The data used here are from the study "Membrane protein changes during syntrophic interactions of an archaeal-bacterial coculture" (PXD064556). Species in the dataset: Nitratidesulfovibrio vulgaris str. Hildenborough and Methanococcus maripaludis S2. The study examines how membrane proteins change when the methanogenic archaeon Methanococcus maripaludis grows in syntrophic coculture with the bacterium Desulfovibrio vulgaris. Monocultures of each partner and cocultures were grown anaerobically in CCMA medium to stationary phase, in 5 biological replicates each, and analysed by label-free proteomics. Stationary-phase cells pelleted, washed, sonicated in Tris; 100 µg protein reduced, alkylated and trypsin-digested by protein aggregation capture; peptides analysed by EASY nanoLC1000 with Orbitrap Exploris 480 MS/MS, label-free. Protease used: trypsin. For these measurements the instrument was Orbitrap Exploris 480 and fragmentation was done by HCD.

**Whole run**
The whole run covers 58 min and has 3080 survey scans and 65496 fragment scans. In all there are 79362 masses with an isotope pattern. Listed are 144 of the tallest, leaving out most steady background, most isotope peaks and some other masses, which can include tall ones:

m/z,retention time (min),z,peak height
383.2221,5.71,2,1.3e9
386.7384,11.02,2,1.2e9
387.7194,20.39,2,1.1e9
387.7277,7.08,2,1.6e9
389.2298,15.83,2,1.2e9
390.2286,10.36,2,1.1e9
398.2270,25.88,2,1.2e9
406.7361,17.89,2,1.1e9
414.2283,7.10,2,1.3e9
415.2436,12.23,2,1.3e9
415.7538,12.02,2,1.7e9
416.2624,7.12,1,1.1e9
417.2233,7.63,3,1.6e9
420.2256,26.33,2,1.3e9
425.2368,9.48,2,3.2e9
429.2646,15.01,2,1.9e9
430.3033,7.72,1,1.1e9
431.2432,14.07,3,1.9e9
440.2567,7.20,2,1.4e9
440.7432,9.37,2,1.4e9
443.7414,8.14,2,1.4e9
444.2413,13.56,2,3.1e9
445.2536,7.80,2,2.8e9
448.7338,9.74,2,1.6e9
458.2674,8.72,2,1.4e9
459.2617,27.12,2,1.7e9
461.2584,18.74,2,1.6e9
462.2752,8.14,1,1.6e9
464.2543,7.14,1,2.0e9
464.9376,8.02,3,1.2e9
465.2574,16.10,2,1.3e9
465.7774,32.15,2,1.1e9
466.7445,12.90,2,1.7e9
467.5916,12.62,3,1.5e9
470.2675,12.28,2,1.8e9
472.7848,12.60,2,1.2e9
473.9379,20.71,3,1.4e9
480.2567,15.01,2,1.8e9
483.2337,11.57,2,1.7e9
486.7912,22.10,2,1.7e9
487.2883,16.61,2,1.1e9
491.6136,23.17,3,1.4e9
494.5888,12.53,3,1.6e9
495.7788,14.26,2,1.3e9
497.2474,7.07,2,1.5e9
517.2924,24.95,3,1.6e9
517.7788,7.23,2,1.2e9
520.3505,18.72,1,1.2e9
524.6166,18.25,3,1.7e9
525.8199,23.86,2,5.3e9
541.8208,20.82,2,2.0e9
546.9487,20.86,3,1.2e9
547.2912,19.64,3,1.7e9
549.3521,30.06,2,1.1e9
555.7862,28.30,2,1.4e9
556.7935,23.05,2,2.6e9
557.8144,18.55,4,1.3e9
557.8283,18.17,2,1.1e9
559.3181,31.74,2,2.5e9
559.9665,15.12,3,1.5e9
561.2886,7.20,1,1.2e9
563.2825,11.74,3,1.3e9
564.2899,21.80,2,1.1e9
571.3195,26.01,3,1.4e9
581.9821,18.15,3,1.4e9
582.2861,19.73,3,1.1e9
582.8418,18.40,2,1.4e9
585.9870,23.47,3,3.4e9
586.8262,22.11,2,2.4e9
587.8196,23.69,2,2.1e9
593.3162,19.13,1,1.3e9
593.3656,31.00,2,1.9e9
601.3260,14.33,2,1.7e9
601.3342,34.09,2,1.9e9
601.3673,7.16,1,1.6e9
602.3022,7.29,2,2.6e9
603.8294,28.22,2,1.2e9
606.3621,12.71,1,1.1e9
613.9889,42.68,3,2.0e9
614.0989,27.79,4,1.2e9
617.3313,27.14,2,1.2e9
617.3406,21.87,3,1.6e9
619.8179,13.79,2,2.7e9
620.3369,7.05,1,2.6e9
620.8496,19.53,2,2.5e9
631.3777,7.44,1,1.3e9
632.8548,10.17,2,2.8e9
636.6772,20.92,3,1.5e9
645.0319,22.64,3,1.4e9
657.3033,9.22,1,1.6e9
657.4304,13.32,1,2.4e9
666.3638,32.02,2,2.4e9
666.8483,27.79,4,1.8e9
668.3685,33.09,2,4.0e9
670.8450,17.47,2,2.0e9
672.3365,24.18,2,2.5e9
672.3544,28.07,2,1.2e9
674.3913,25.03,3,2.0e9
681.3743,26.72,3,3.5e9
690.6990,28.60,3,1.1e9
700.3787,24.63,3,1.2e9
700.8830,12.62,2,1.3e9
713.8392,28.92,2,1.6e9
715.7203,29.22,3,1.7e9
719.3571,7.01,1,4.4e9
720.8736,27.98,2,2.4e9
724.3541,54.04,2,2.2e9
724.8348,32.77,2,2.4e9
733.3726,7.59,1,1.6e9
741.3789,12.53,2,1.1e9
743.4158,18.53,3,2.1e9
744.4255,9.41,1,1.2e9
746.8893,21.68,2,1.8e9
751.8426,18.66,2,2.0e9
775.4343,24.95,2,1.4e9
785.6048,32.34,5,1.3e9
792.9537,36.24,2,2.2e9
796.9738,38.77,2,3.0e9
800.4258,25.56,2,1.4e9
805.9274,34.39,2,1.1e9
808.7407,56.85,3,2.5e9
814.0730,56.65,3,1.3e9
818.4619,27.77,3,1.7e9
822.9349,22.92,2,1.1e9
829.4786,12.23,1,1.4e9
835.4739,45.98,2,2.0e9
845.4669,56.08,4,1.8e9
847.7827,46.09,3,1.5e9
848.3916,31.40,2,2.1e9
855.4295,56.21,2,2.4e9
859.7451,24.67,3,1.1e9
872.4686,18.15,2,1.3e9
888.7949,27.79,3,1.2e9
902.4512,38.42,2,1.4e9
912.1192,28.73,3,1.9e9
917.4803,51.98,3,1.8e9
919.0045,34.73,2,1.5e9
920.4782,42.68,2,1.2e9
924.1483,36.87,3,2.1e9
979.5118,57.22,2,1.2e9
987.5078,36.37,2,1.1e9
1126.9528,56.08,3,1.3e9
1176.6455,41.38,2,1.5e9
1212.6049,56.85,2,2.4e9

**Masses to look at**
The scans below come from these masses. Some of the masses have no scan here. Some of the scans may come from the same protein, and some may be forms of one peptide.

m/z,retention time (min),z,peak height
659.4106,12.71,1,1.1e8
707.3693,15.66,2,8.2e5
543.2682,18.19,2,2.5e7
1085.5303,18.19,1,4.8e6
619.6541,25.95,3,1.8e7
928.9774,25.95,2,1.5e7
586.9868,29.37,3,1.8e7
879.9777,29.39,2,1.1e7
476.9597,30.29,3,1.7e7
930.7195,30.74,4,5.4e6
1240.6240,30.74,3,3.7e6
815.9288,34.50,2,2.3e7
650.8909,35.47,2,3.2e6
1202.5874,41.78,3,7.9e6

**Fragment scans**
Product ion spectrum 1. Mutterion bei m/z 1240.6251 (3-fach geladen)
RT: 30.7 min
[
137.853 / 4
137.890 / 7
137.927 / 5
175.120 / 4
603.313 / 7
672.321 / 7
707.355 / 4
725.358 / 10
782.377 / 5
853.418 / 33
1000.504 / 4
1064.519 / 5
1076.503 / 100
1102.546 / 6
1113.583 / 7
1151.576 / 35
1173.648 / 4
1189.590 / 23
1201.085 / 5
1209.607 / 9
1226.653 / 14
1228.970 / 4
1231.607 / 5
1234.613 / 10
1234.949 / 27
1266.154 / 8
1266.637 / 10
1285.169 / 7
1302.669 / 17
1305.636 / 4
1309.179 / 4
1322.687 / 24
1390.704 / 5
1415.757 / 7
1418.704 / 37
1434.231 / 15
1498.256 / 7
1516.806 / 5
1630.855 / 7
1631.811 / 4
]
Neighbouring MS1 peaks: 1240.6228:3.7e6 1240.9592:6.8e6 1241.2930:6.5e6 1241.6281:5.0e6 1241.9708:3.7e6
Top hit: TGSGALTHGAPNSPGIPEDTTKNTLLIPFNDEEAVR (90%)
Protein: Glutamate-1-semialdehyde 2,1-aminomutase (hemL, Q6M0P5)
Identified fragments: 175.120 -> y1+ | 603.313 -> y5+ | 672.321 -> int. PEDTTK | 707.355 -> b8-H2O+ | 725.358 -> b8+ | 782.377 -> b9+ | 853.418 -> b10+ | 1064.519 -> b12+ | 1076.503 -> y9+ | 1102.546 -> b23++ | 1151.576 -> y20++ | 1189.590 -> y10+ | 1201.085 -> b25-NH3++ | 1209.607 -> b25++ | 1234.613 -> p-H2O+++ | 1234.949 -> p-NH3+++ | 1266.154 -> b26++ | 1285.169 -> y23++ | 1302.669 -> y11+ | 1305.636 -> b15+ | 1322.687 -> b27++ | 1390.704 -> a16+ | 1415.757 -> y12+ | 1418.704 -> b16+ | 1434.231 -> y26++ | 1498.256 -> y28++ | 1516.806 -> y13+ | 1630.855 -> y14+

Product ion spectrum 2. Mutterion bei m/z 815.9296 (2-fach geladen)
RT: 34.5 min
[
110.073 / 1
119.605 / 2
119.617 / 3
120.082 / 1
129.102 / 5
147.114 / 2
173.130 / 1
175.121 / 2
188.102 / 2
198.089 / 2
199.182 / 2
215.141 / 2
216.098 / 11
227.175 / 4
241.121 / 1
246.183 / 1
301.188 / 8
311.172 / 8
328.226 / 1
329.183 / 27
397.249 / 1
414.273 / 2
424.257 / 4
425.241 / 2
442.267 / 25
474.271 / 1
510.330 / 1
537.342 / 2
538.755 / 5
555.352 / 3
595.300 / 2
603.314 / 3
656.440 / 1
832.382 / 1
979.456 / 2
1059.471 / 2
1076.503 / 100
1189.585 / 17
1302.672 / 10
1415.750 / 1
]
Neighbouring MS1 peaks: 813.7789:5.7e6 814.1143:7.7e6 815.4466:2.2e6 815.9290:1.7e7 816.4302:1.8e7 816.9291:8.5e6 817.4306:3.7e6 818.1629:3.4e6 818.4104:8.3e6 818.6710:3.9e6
Against scan 1, the neutral mass is about 2089.01 Da lighter. The peaks in common include scan 1's y1+, y5+, y9+, y10+, y11+ and y12+.
Top hit: NTLLIPFNDEEAVR (99%)
Protein: Glutamate-1-semialdehyde 2,1-aminomutase (hemL, Q6M0P5)
Identified fragments: 120.082 -> imm(F) | 175.121 -> y1+ | 188.102 -> a2+ | 198.089 -> b2-H2O+ | 199.182 -> int. LL-CO | 215.141 -> int. TL | 216.098 -> b2+ | 227.175 -> int. LL | 301.188 -> a3+ | 311.172 -> b3-H2O+ | 328.226 -> int. TLL | 329.183 -> b3+ | 414.273 -> a4+ | 424.257 -> b4-H2O+ | 425.241 -> b4-NH3+ | 442.267 -> b4+ | 474.271 -> y4+ | 537.342 -> b5-H2O+ | 538.755 -> y9++ | 555.352 -> b5+ | 595.300 -> y10++ | 603.314 -> y5+ | 832.382 -> y7+ | 979.456 -> y8+ | 1059.471 -> y9-NH3+ | 1076.503 -> y9+ | 1189.585 -> y10+ | 1302.672 -> y11+ | 1415.750 -> y12+

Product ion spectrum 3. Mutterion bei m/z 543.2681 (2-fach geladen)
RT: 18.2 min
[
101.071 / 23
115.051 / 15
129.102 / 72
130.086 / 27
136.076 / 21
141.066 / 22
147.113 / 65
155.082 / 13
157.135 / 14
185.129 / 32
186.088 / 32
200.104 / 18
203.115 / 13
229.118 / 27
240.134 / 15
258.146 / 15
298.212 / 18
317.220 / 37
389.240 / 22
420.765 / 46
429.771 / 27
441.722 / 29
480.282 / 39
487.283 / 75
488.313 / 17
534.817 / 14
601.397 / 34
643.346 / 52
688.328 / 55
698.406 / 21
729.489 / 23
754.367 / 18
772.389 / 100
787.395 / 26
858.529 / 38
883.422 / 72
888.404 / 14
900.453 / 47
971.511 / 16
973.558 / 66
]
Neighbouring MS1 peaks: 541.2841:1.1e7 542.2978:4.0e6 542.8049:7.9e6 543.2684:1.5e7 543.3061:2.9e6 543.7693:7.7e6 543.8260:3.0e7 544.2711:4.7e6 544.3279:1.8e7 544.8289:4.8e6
Top hit: GGAQEYYGIK (99%)
Protein: Glutamate-1-semialdehyde 2,1-aminomutase (hemL, Q6M0P5)
Identified fragments: 101.071 -> imm(Q) | 115.051 -> b2+ | 129.102 -> y1-H2O+ | 130.086 -> y1-NH3+ | 136.076 -> imm(Y) | 147.113 -> y1+ | 186.088 -> b3+ | 200.104 -> int. AQ | 317.220 -> y3+ | 441.722 -> y7-H2O++ | 480.282 -> y4+ | 643.346 -> y5+ | 772.389 -> y6+ | 883.422 -> y7-NH3+ | 900.453 -> y7+
Likely interfering peptide: IDEKLVLEK, charge 2, m/z 543.83; its peaks: 229.118 -> b2+ | 389.240 -> y3+ | 601.397 -> y5+ | 698.406 -> b6+ | 729.489 -> y6+ | 858.529 -> y7+ | 973.558 -> y8+

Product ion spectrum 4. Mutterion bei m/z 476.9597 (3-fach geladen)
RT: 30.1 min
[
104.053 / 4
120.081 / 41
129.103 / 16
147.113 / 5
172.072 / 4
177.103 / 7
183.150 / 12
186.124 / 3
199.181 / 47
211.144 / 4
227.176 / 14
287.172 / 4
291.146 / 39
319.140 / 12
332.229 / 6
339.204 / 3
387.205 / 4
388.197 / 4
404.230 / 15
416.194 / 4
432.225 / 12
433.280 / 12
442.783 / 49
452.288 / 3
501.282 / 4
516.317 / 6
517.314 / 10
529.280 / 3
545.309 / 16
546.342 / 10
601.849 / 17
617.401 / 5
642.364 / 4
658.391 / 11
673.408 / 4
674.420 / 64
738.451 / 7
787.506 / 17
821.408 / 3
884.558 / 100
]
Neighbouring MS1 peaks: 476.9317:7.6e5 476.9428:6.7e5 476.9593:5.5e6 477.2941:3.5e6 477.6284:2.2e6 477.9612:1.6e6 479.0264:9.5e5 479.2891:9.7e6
Top hit: ILGGGFPIGAITGKK (99%)
Protein: Glutamate-1-semialdehyde 2,1-aminomutase (hemL, Q6M0P5)
Identified fragments: 120.081 -> imm(F) | 129.103 -> y1-H2O+ | 147.113 -> y1+ | 172.072 -> int. GGG | 183.150 -> int. PI-CO | 186.124 -> int. GK | 199.181 -> a2+ | 211.144 -> int. PI | 227.176 -> b2+ | 287.172 -> int. TGK | 319.140 -> int. GGGF | 332.229 -> y3+ | 339.204 -> int. PIGA | 433.280 -> y4+ | 442.783 -> y9++ | 452.288 -> int. PIGAI | 516.317 -> y10++ | 517.314 -> a6+ | 545.309 -> b6+ | 601.849 -> y13++ | 617.401 -> y6+ | 642.364 -> b7+ | 658.391 -> y14++ | 674.420 -> y7+ | 787.506 -> y8+ | 884.558 -> y9+

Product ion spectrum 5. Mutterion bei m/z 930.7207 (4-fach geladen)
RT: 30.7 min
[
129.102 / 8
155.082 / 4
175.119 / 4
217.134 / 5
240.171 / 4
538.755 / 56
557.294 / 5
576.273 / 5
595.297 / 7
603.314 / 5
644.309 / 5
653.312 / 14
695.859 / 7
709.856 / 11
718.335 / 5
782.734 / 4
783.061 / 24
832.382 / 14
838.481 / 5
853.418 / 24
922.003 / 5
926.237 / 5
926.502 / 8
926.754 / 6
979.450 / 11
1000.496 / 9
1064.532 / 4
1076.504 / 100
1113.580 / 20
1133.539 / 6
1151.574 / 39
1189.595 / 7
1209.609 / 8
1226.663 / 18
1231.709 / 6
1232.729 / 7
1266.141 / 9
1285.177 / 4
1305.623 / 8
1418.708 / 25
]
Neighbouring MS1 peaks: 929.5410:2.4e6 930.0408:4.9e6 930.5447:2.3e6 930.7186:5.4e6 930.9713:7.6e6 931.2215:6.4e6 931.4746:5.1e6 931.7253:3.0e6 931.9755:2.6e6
Same neutral mass as scan 1, at another charge and at about the same time. Recurring here: scan 1's b25++, b26++, y1+, y5+, y9+, y10+, y20++ and y23++.
Top hit: TGSGALTHGAPNSPGIPEDTTKNTLLIPFNDEEAVR (90%)
Protein: Glutamate-1-semialdehyde 2,1-aminomutase (hemL, Q6M0P5)
Identified fragments: 155.082 -> int. PG | 175.119 -> y1+ | 538.755 -> y9++ | 576.273 -> b13++ | 595.297 -> y10++ | 603.314 -> y5+ | 644.309 -> b15-H2O++ | 653.312 -> b15++ | 709.856 -> b16++ | 718.335 -> y6+ | 832.382 -> y7+ | 853.418 -> b10+ | 979.450 -> y8+ | 1076.504 -> y9+ | 1133.539 -> b13-H2O+ | 1151.574 -> y20++ | 1189.595 -> y10+ | 1209.609 -> b25++ | 1266.141 -> b26++ | 1285.177 -> y23++ | 1305.623 -> b15+ | 1418.708 -> b16+

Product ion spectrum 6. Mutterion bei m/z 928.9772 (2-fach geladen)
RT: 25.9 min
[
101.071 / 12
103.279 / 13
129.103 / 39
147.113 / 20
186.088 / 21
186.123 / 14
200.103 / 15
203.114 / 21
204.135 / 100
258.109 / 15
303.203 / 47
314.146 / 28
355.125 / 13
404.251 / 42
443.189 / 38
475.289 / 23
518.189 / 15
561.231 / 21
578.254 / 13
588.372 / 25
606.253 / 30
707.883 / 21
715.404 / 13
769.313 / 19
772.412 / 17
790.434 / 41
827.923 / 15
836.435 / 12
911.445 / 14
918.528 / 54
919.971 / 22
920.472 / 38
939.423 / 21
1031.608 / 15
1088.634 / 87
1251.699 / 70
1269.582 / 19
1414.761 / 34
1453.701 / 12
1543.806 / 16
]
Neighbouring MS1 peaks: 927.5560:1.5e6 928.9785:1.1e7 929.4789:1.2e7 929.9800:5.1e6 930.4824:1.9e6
Relative to scan 3, this peptide measures about 771.42 Da heavier. The peaks in common include that scan's b3+ and y1+. Moved by the same mass: scan 3's y3+ to 1088.634 (y11+ here), y4+ to 1251.699 (y12+ here), y5+ to 1414.761 (y13+ here), y6+ to 1543.806 (y14+ here).
Top hit: GGAQEYYGIKSDLATVGK (99%)
Protein: Glutamate-1-semialdehyde 2,1-aminomutase (hemL, Q6M0P5)
Identified fragments: 101.071 -> imm(Q) | 129.103 -> y1-H2O+ | 147.113 -> y1+ | 186.088 -> b3+ | 186.123 -> y2-H2O+ | 200.103 -> int. AQ | 204.135 -> y2+ | 258.109 -> int. QE | 303.203 -> y3+ | 314.146 -> b4+ | 404.251 -> y4+ | 443.189 -> b5+ | 475.289 -> y5+ | 588.372 -> y6+ | 606.253 -> b6+ | 707.883 -> y13++ | 769.313 -> b7+ | 772.412 -> y14++ | 790.434 -> y8+ | 827.923 -> y15-NH3++ | 836.435 -> y15++ | 918.528 -> y9+ | 919.971 -> p-H2O++ | 920.472 -> p-H2O++ M+1 | 939.423 -> b9+ | 1031.608 -> y10+ | 1088.634 -> y11+ | 1251.699 -> y12+ | 1269.582 -> b12+ | 1414.761 -> y13+ | 1453.701 -> b14+ | 1543.806 -> y14+

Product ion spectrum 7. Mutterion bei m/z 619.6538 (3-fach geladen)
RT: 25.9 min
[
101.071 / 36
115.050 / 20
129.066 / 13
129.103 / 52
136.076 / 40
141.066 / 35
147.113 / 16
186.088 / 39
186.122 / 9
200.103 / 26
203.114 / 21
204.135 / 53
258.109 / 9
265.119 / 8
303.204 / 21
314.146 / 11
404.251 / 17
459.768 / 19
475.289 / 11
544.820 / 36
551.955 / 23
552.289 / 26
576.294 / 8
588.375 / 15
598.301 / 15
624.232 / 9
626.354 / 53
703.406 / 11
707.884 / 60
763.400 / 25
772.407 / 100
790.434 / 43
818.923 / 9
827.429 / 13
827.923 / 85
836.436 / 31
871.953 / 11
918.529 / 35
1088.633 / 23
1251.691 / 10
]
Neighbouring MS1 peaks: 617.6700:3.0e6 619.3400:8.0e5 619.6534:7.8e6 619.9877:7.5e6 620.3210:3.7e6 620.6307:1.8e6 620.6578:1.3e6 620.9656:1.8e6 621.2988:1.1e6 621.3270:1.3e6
The same neutral mass as scan 6, at another charge and at about the same time. Recurring here: that scan's y6+, y8+, y9+, y11+, y12+, y13++, y14++ and y15++.
Top hit: GGAQEYYGIKSDLATVGK (99%)
Protein: Glutamate-1-semialdehyde 2,1-aminomutase (hemL, Q6M0P5)
Identified fragments: 101.071 -> imm(Q) | 115.050 -> b2+ | 129.066 -> int. GA | 129.103 -> y1-H2O+ | 136.076 -> imm(Y) | 147.113 -> y1+ | 186.088 -> b3+ | 200.103 -> int. AQ | 204.135 -> y2+ | 258.109 -> int. QE | 303.204 -> y3+ | 314.146 -> b4+ | 404.251 -> y4+ | 459.768 -> y9++ | 475.289 -> y5+ | 544.820 -> y11++ | 588.375 -> y6+ | 626.354 -> y12++ | 703.406 -> y7+ | 707.884 -> y13++ | 763.400 -> y14-H2O++ | 772.407 -> y14++ | 790.434 -> y8+ | 827.429 -> y15-H2O++ | 827.923 -> y15-NH3++ | 836.436 -> y15++ | 871.953 -> y16++ | 918.529 -> y9+ | 1088.633 -> y11+ | 1251.691 -> y12+

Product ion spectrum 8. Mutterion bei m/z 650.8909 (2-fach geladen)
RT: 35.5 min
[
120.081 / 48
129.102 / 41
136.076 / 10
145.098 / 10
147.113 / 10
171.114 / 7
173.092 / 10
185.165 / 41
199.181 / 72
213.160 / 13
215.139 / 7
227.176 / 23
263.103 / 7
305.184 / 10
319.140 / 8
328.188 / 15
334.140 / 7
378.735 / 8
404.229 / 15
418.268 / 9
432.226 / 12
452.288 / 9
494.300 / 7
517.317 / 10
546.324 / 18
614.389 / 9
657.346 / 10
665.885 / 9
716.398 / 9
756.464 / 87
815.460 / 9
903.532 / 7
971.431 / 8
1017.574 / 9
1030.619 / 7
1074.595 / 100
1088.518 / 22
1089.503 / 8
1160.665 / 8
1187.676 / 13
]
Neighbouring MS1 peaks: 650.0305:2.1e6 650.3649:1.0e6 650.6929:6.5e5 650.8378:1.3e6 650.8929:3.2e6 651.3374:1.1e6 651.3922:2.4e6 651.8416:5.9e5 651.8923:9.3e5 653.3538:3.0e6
Compared with scan 4, the neutral mass is about 128.09 Da lighter. Shared peaks include scan 4's b2+ and y1+. Moved by the same mass, divided by the ion's charge: that scan's y4+ to 305.184 (y3+ here), y7+ to 546.324 (y6+ here), y9+ to 756.464 (y8+ here), y9++ to 378.735 (y8++ here).
Top hit: ILGGGFPIGAITGK (99%)
Protein: Glutamate-1-semialdehyde 2,1-aminomutase (hemL, Q6M0P5)
Identified fragments: 120.081 -> imm(F) | 129.102 -> y1-H2O+ | 147.113 -> y1+ | 171.114 -> int. LG | 199.181 -> a2+ | 215.139 -> int. IT | 227.176 -> b2+ | 305.184 -> y3+ | 319.140 -> int. GGGF | 378.735 -> y8++ | 418.268 -> y4+ | 452.288 -> int. PIGAI | 546.324 -> y6+ | 756.464 -> y8+ | 903.532 -> y9+ | 1017.574 -> y11+ | 1074.595 -> y12+ | 1187.676 -> y13+

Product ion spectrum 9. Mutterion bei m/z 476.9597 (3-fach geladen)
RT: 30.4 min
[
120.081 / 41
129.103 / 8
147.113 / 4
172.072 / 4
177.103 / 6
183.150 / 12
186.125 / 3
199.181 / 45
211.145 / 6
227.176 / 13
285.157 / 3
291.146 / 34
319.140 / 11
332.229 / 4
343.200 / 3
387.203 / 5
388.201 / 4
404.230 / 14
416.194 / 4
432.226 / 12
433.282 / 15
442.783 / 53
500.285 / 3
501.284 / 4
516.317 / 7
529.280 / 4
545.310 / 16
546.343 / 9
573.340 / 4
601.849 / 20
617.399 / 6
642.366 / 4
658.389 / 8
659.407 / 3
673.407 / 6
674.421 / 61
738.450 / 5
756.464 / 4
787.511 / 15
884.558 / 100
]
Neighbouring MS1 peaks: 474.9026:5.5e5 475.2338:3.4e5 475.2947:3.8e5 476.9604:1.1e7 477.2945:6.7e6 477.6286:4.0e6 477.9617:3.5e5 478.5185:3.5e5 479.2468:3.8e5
Same precursor as scan 4 and at about the same time. Recurring here: scan 4's y6+, y7+, y8+, y9+, y9++, y10++, y13++ and y14++.
Top hit: ILGGGFPIGAITGKK (99%)
Protein: Glutamate-1-semialdehyde 2,1-aminomutase (hemL, Q6M0P5)
Identified fragments: 120.081 -> imm(F) | 129.103 -> y1-H2O+ | 147.113 -> y1+ | 172.072 -> int. GGG | 183.150 -> int. PI-CO | 186.125 -> int. GK | 199.181 -> a2+ | 211.145 -> int. PI | 227.176 -> b2+ | 285.157 -> int. LGGG | 319.140 -> int. GGGF | 332.229 -> y3+ | 343.200 -> int. GAIT | 433.282 -> y4+ | 442.783 -> y9++ | 516.317 -> y10++ | 545.310 -> b6+ | 573.340 -> y12++ | 601.849 -> y13++ | 617.399 -> y6+ | 642.366 -> b7+ | 658.389 -> y14++ | 674.421 -> y7+ | 787.511 -> y8+ | 884.558 -> y9+

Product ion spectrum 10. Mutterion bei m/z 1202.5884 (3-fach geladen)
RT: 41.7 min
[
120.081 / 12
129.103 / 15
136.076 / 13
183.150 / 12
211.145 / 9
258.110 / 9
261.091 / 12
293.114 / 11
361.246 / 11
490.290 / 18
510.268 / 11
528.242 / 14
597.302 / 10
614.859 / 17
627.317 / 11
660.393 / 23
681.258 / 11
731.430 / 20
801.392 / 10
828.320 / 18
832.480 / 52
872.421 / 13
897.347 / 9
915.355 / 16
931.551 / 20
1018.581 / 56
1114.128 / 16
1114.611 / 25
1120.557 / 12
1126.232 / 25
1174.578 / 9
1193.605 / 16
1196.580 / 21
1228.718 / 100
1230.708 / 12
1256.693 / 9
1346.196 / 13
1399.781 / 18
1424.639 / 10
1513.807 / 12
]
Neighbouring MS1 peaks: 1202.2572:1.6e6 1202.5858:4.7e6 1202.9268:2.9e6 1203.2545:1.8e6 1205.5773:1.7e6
Top hit: EYMEQFSPNGQIYQAGTFNGNPISVTAGIETLK picked at isotope +1 (65%); EYMEQFSPN(deam)GQIYQAGTFNGNPISVTAGIETLK (15%)
The 1 Da shift has two readings: isotope or deamidation.
Protein: Glutamate-1-semialdehyde 2,1-aminomutase (hemL, Q6M0P5)
Identified fragments (best match): 120.081 -> imm(F) | 129.103 -> y1-H2O+ | 136.076 -> imm(Y) | 183.150 -> int. PI-CO | 211.145 -> int. PI | 258.110 -> int. EQ | 261.091 -> int. ME | 293.114 -> b2+ | 361.246 -> y3+ | 490.290 -> y4+ | 510.268 -> int. PNGQI | 614.859 -> y12++ | 660.393 -> y6+ | 681.258 -> b5+ | 731.430 -> y7+ | 828.320 -> b6+ | 832.480 -> y8+ | 897.347 -> b7-H2O+ | 915.355 -> b7+ | 931.551 -> y9+ | 1018.581 -> y10+ | 1196.580 -> p-NH3+++ | 1228.718 -> y12+ | 1399.781 -> y14+ | 1513.807 -> y15+

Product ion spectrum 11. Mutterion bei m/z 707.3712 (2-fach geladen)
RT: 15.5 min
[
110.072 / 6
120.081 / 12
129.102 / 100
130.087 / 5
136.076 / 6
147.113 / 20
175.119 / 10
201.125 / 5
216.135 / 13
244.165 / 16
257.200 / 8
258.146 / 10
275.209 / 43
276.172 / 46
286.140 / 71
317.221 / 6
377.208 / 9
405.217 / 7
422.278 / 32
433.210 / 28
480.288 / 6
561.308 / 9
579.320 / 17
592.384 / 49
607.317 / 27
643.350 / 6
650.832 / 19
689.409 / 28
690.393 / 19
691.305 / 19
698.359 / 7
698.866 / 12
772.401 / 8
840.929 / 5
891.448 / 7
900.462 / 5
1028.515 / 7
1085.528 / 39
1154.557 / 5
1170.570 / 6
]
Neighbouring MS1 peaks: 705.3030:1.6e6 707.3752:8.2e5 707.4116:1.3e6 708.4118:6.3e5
Against scan 3, the neutral mass is about 328.21 Da heavier. Shared peaks include that scan's y1+, y3+, y4+, y5+, y6+ and y7+.
Top hit: LSKGGAQEYYGIK (99%)
Protein: Glutamate-1-semialdehyde 2,1-aminomutase (hemL, Q6M0P5)
Identified fragments: 129.102 -> y1-H2O+ | 130.087 -> y1-NH3+ | 136.076 -> imm(Y) | 147.113 -> y1+ | 201.125 -> b2+ | 317.221 -> y3+ | 377.208 -> b8-H2O++ | 480.288 -> y4+ | 607.317 -> y11++ | 643.350 -> y5+ | 650.832 -> y12++ | 698.359 -> p-H2O++ | 698.866 -> p-NH3++ | 772.401 -> y6+ | 900.462 -> y7+ | 1028.515 -> y9+ | 1085.528 -> y10+ | 1154.557 -> b11+

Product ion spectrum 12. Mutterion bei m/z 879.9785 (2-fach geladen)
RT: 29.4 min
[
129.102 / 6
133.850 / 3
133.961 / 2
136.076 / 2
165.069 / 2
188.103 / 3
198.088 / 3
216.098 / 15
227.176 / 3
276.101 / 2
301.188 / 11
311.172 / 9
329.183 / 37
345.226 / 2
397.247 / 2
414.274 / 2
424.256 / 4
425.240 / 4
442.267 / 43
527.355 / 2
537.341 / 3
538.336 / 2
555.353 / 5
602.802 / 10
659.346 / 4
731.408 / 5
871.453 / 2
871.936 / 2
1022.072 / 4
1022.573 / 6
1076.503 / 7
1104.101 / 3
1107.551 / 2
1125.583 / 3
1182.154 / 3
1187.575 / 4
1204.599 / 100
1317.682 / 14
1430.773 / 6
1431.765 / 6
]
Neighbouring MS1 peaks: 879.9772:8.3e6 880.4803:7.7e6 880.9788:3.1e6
Relative to scan 2, this peptide measures about 128.10 Da heavier. The peaks in common include scan 2's b2+, b3+, b4+ and b5+. Shifted by that mass, divided by the ion's charge: scan 2's y5+ to 731.408 (y6+ here), y8+ to 1107.551 (y9+ here), y9+ to 1204.599 (y10+ here), y9++ to 602.802 (y10++ here), y10+ to 1317.682 (y11+ here).
Top hit: NTLLIPFNDEEAVRK (90%)
Protein: Glutamate-1-semialdehyde 2,1-aminomutase (hemL, Q6M0P5)
Identified fragments: 129.102 -> y1-H2O+ | 188.103 -> a2+ | 198.088 -> b2-H2O+ | 216.098 -> b2+ | 227.176 -> int. LL | 301.188 -> a3+ | 311.172 -> b3-H2O+ | 329.183 -> b3+ | 414.274 -> a4+ | 424.256 -> b4-H2O+ | 425.240 -> b4-NH3+ | 442.267 -> b4+ | 527.355 -> a5+ | 537.341 -> b5-H2O+ | 555.353 -> b5+ | 602.802 -> y10++ | 659.346 -> y11++ | 731.408 -> y6+ | 1107.551 -> y9+ | 1187.575 -> y10-NH3+ | 1204.599 -> y10+ | 1317.682 -> y11+ | 1430.773 -> y12+ | 1431.765 -> y12+ M+1

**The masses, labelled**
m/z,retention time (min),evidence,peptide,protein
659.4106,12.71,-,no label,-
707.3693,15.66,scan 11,LSKGGAQEYYGIK,hemL
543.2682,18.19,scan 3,GGAQEYYGIK,hemL
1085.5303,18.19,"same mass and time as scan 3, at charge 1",GGAQEYYGIK,hemL
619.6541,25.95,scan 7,GGAQEYYGIKSDLATVGK,hemL
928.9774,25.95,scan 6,GGAQEYYGIKSDLATVGK,hemL
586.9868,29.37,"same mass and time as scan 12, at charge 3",NTLLIPFNDEEAVRK,hemL
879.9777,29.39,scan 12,NTLLIPFNDEEAVRK,hemL
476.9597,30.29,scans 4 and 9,ILGGGFPIGAITGKK,hemL
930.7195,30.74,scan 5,TGSGALTHGAPNSPGIPEDTTKNTLLIPFNDEEAVR,hemL
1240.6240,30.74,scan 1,TGSGALTHGAPNSPGIPEDTTKNTLLIPFNDEEAVR,hemL
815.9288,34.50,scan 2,NTLLIPFNDEEAVR,hemL
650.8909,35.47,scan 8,ILGGGFPIGAITGK,hemL
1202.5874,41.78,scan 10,EYMEQFSPNGQIYQAGTFNGNPISVTAGIETLK picked at isotope +1 (uncertain),hemL

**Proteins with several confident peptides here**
- Scans 1, 2, 3, 4, 5, 6, 7, 8, 9, 10, 11 and 12: 9 peptides of Glutamate-1-semialdehyde 2,1-aminomutase (hemL, Q6M0P5). These scans cover residues 156-192 and 248-316 of its 427 residues.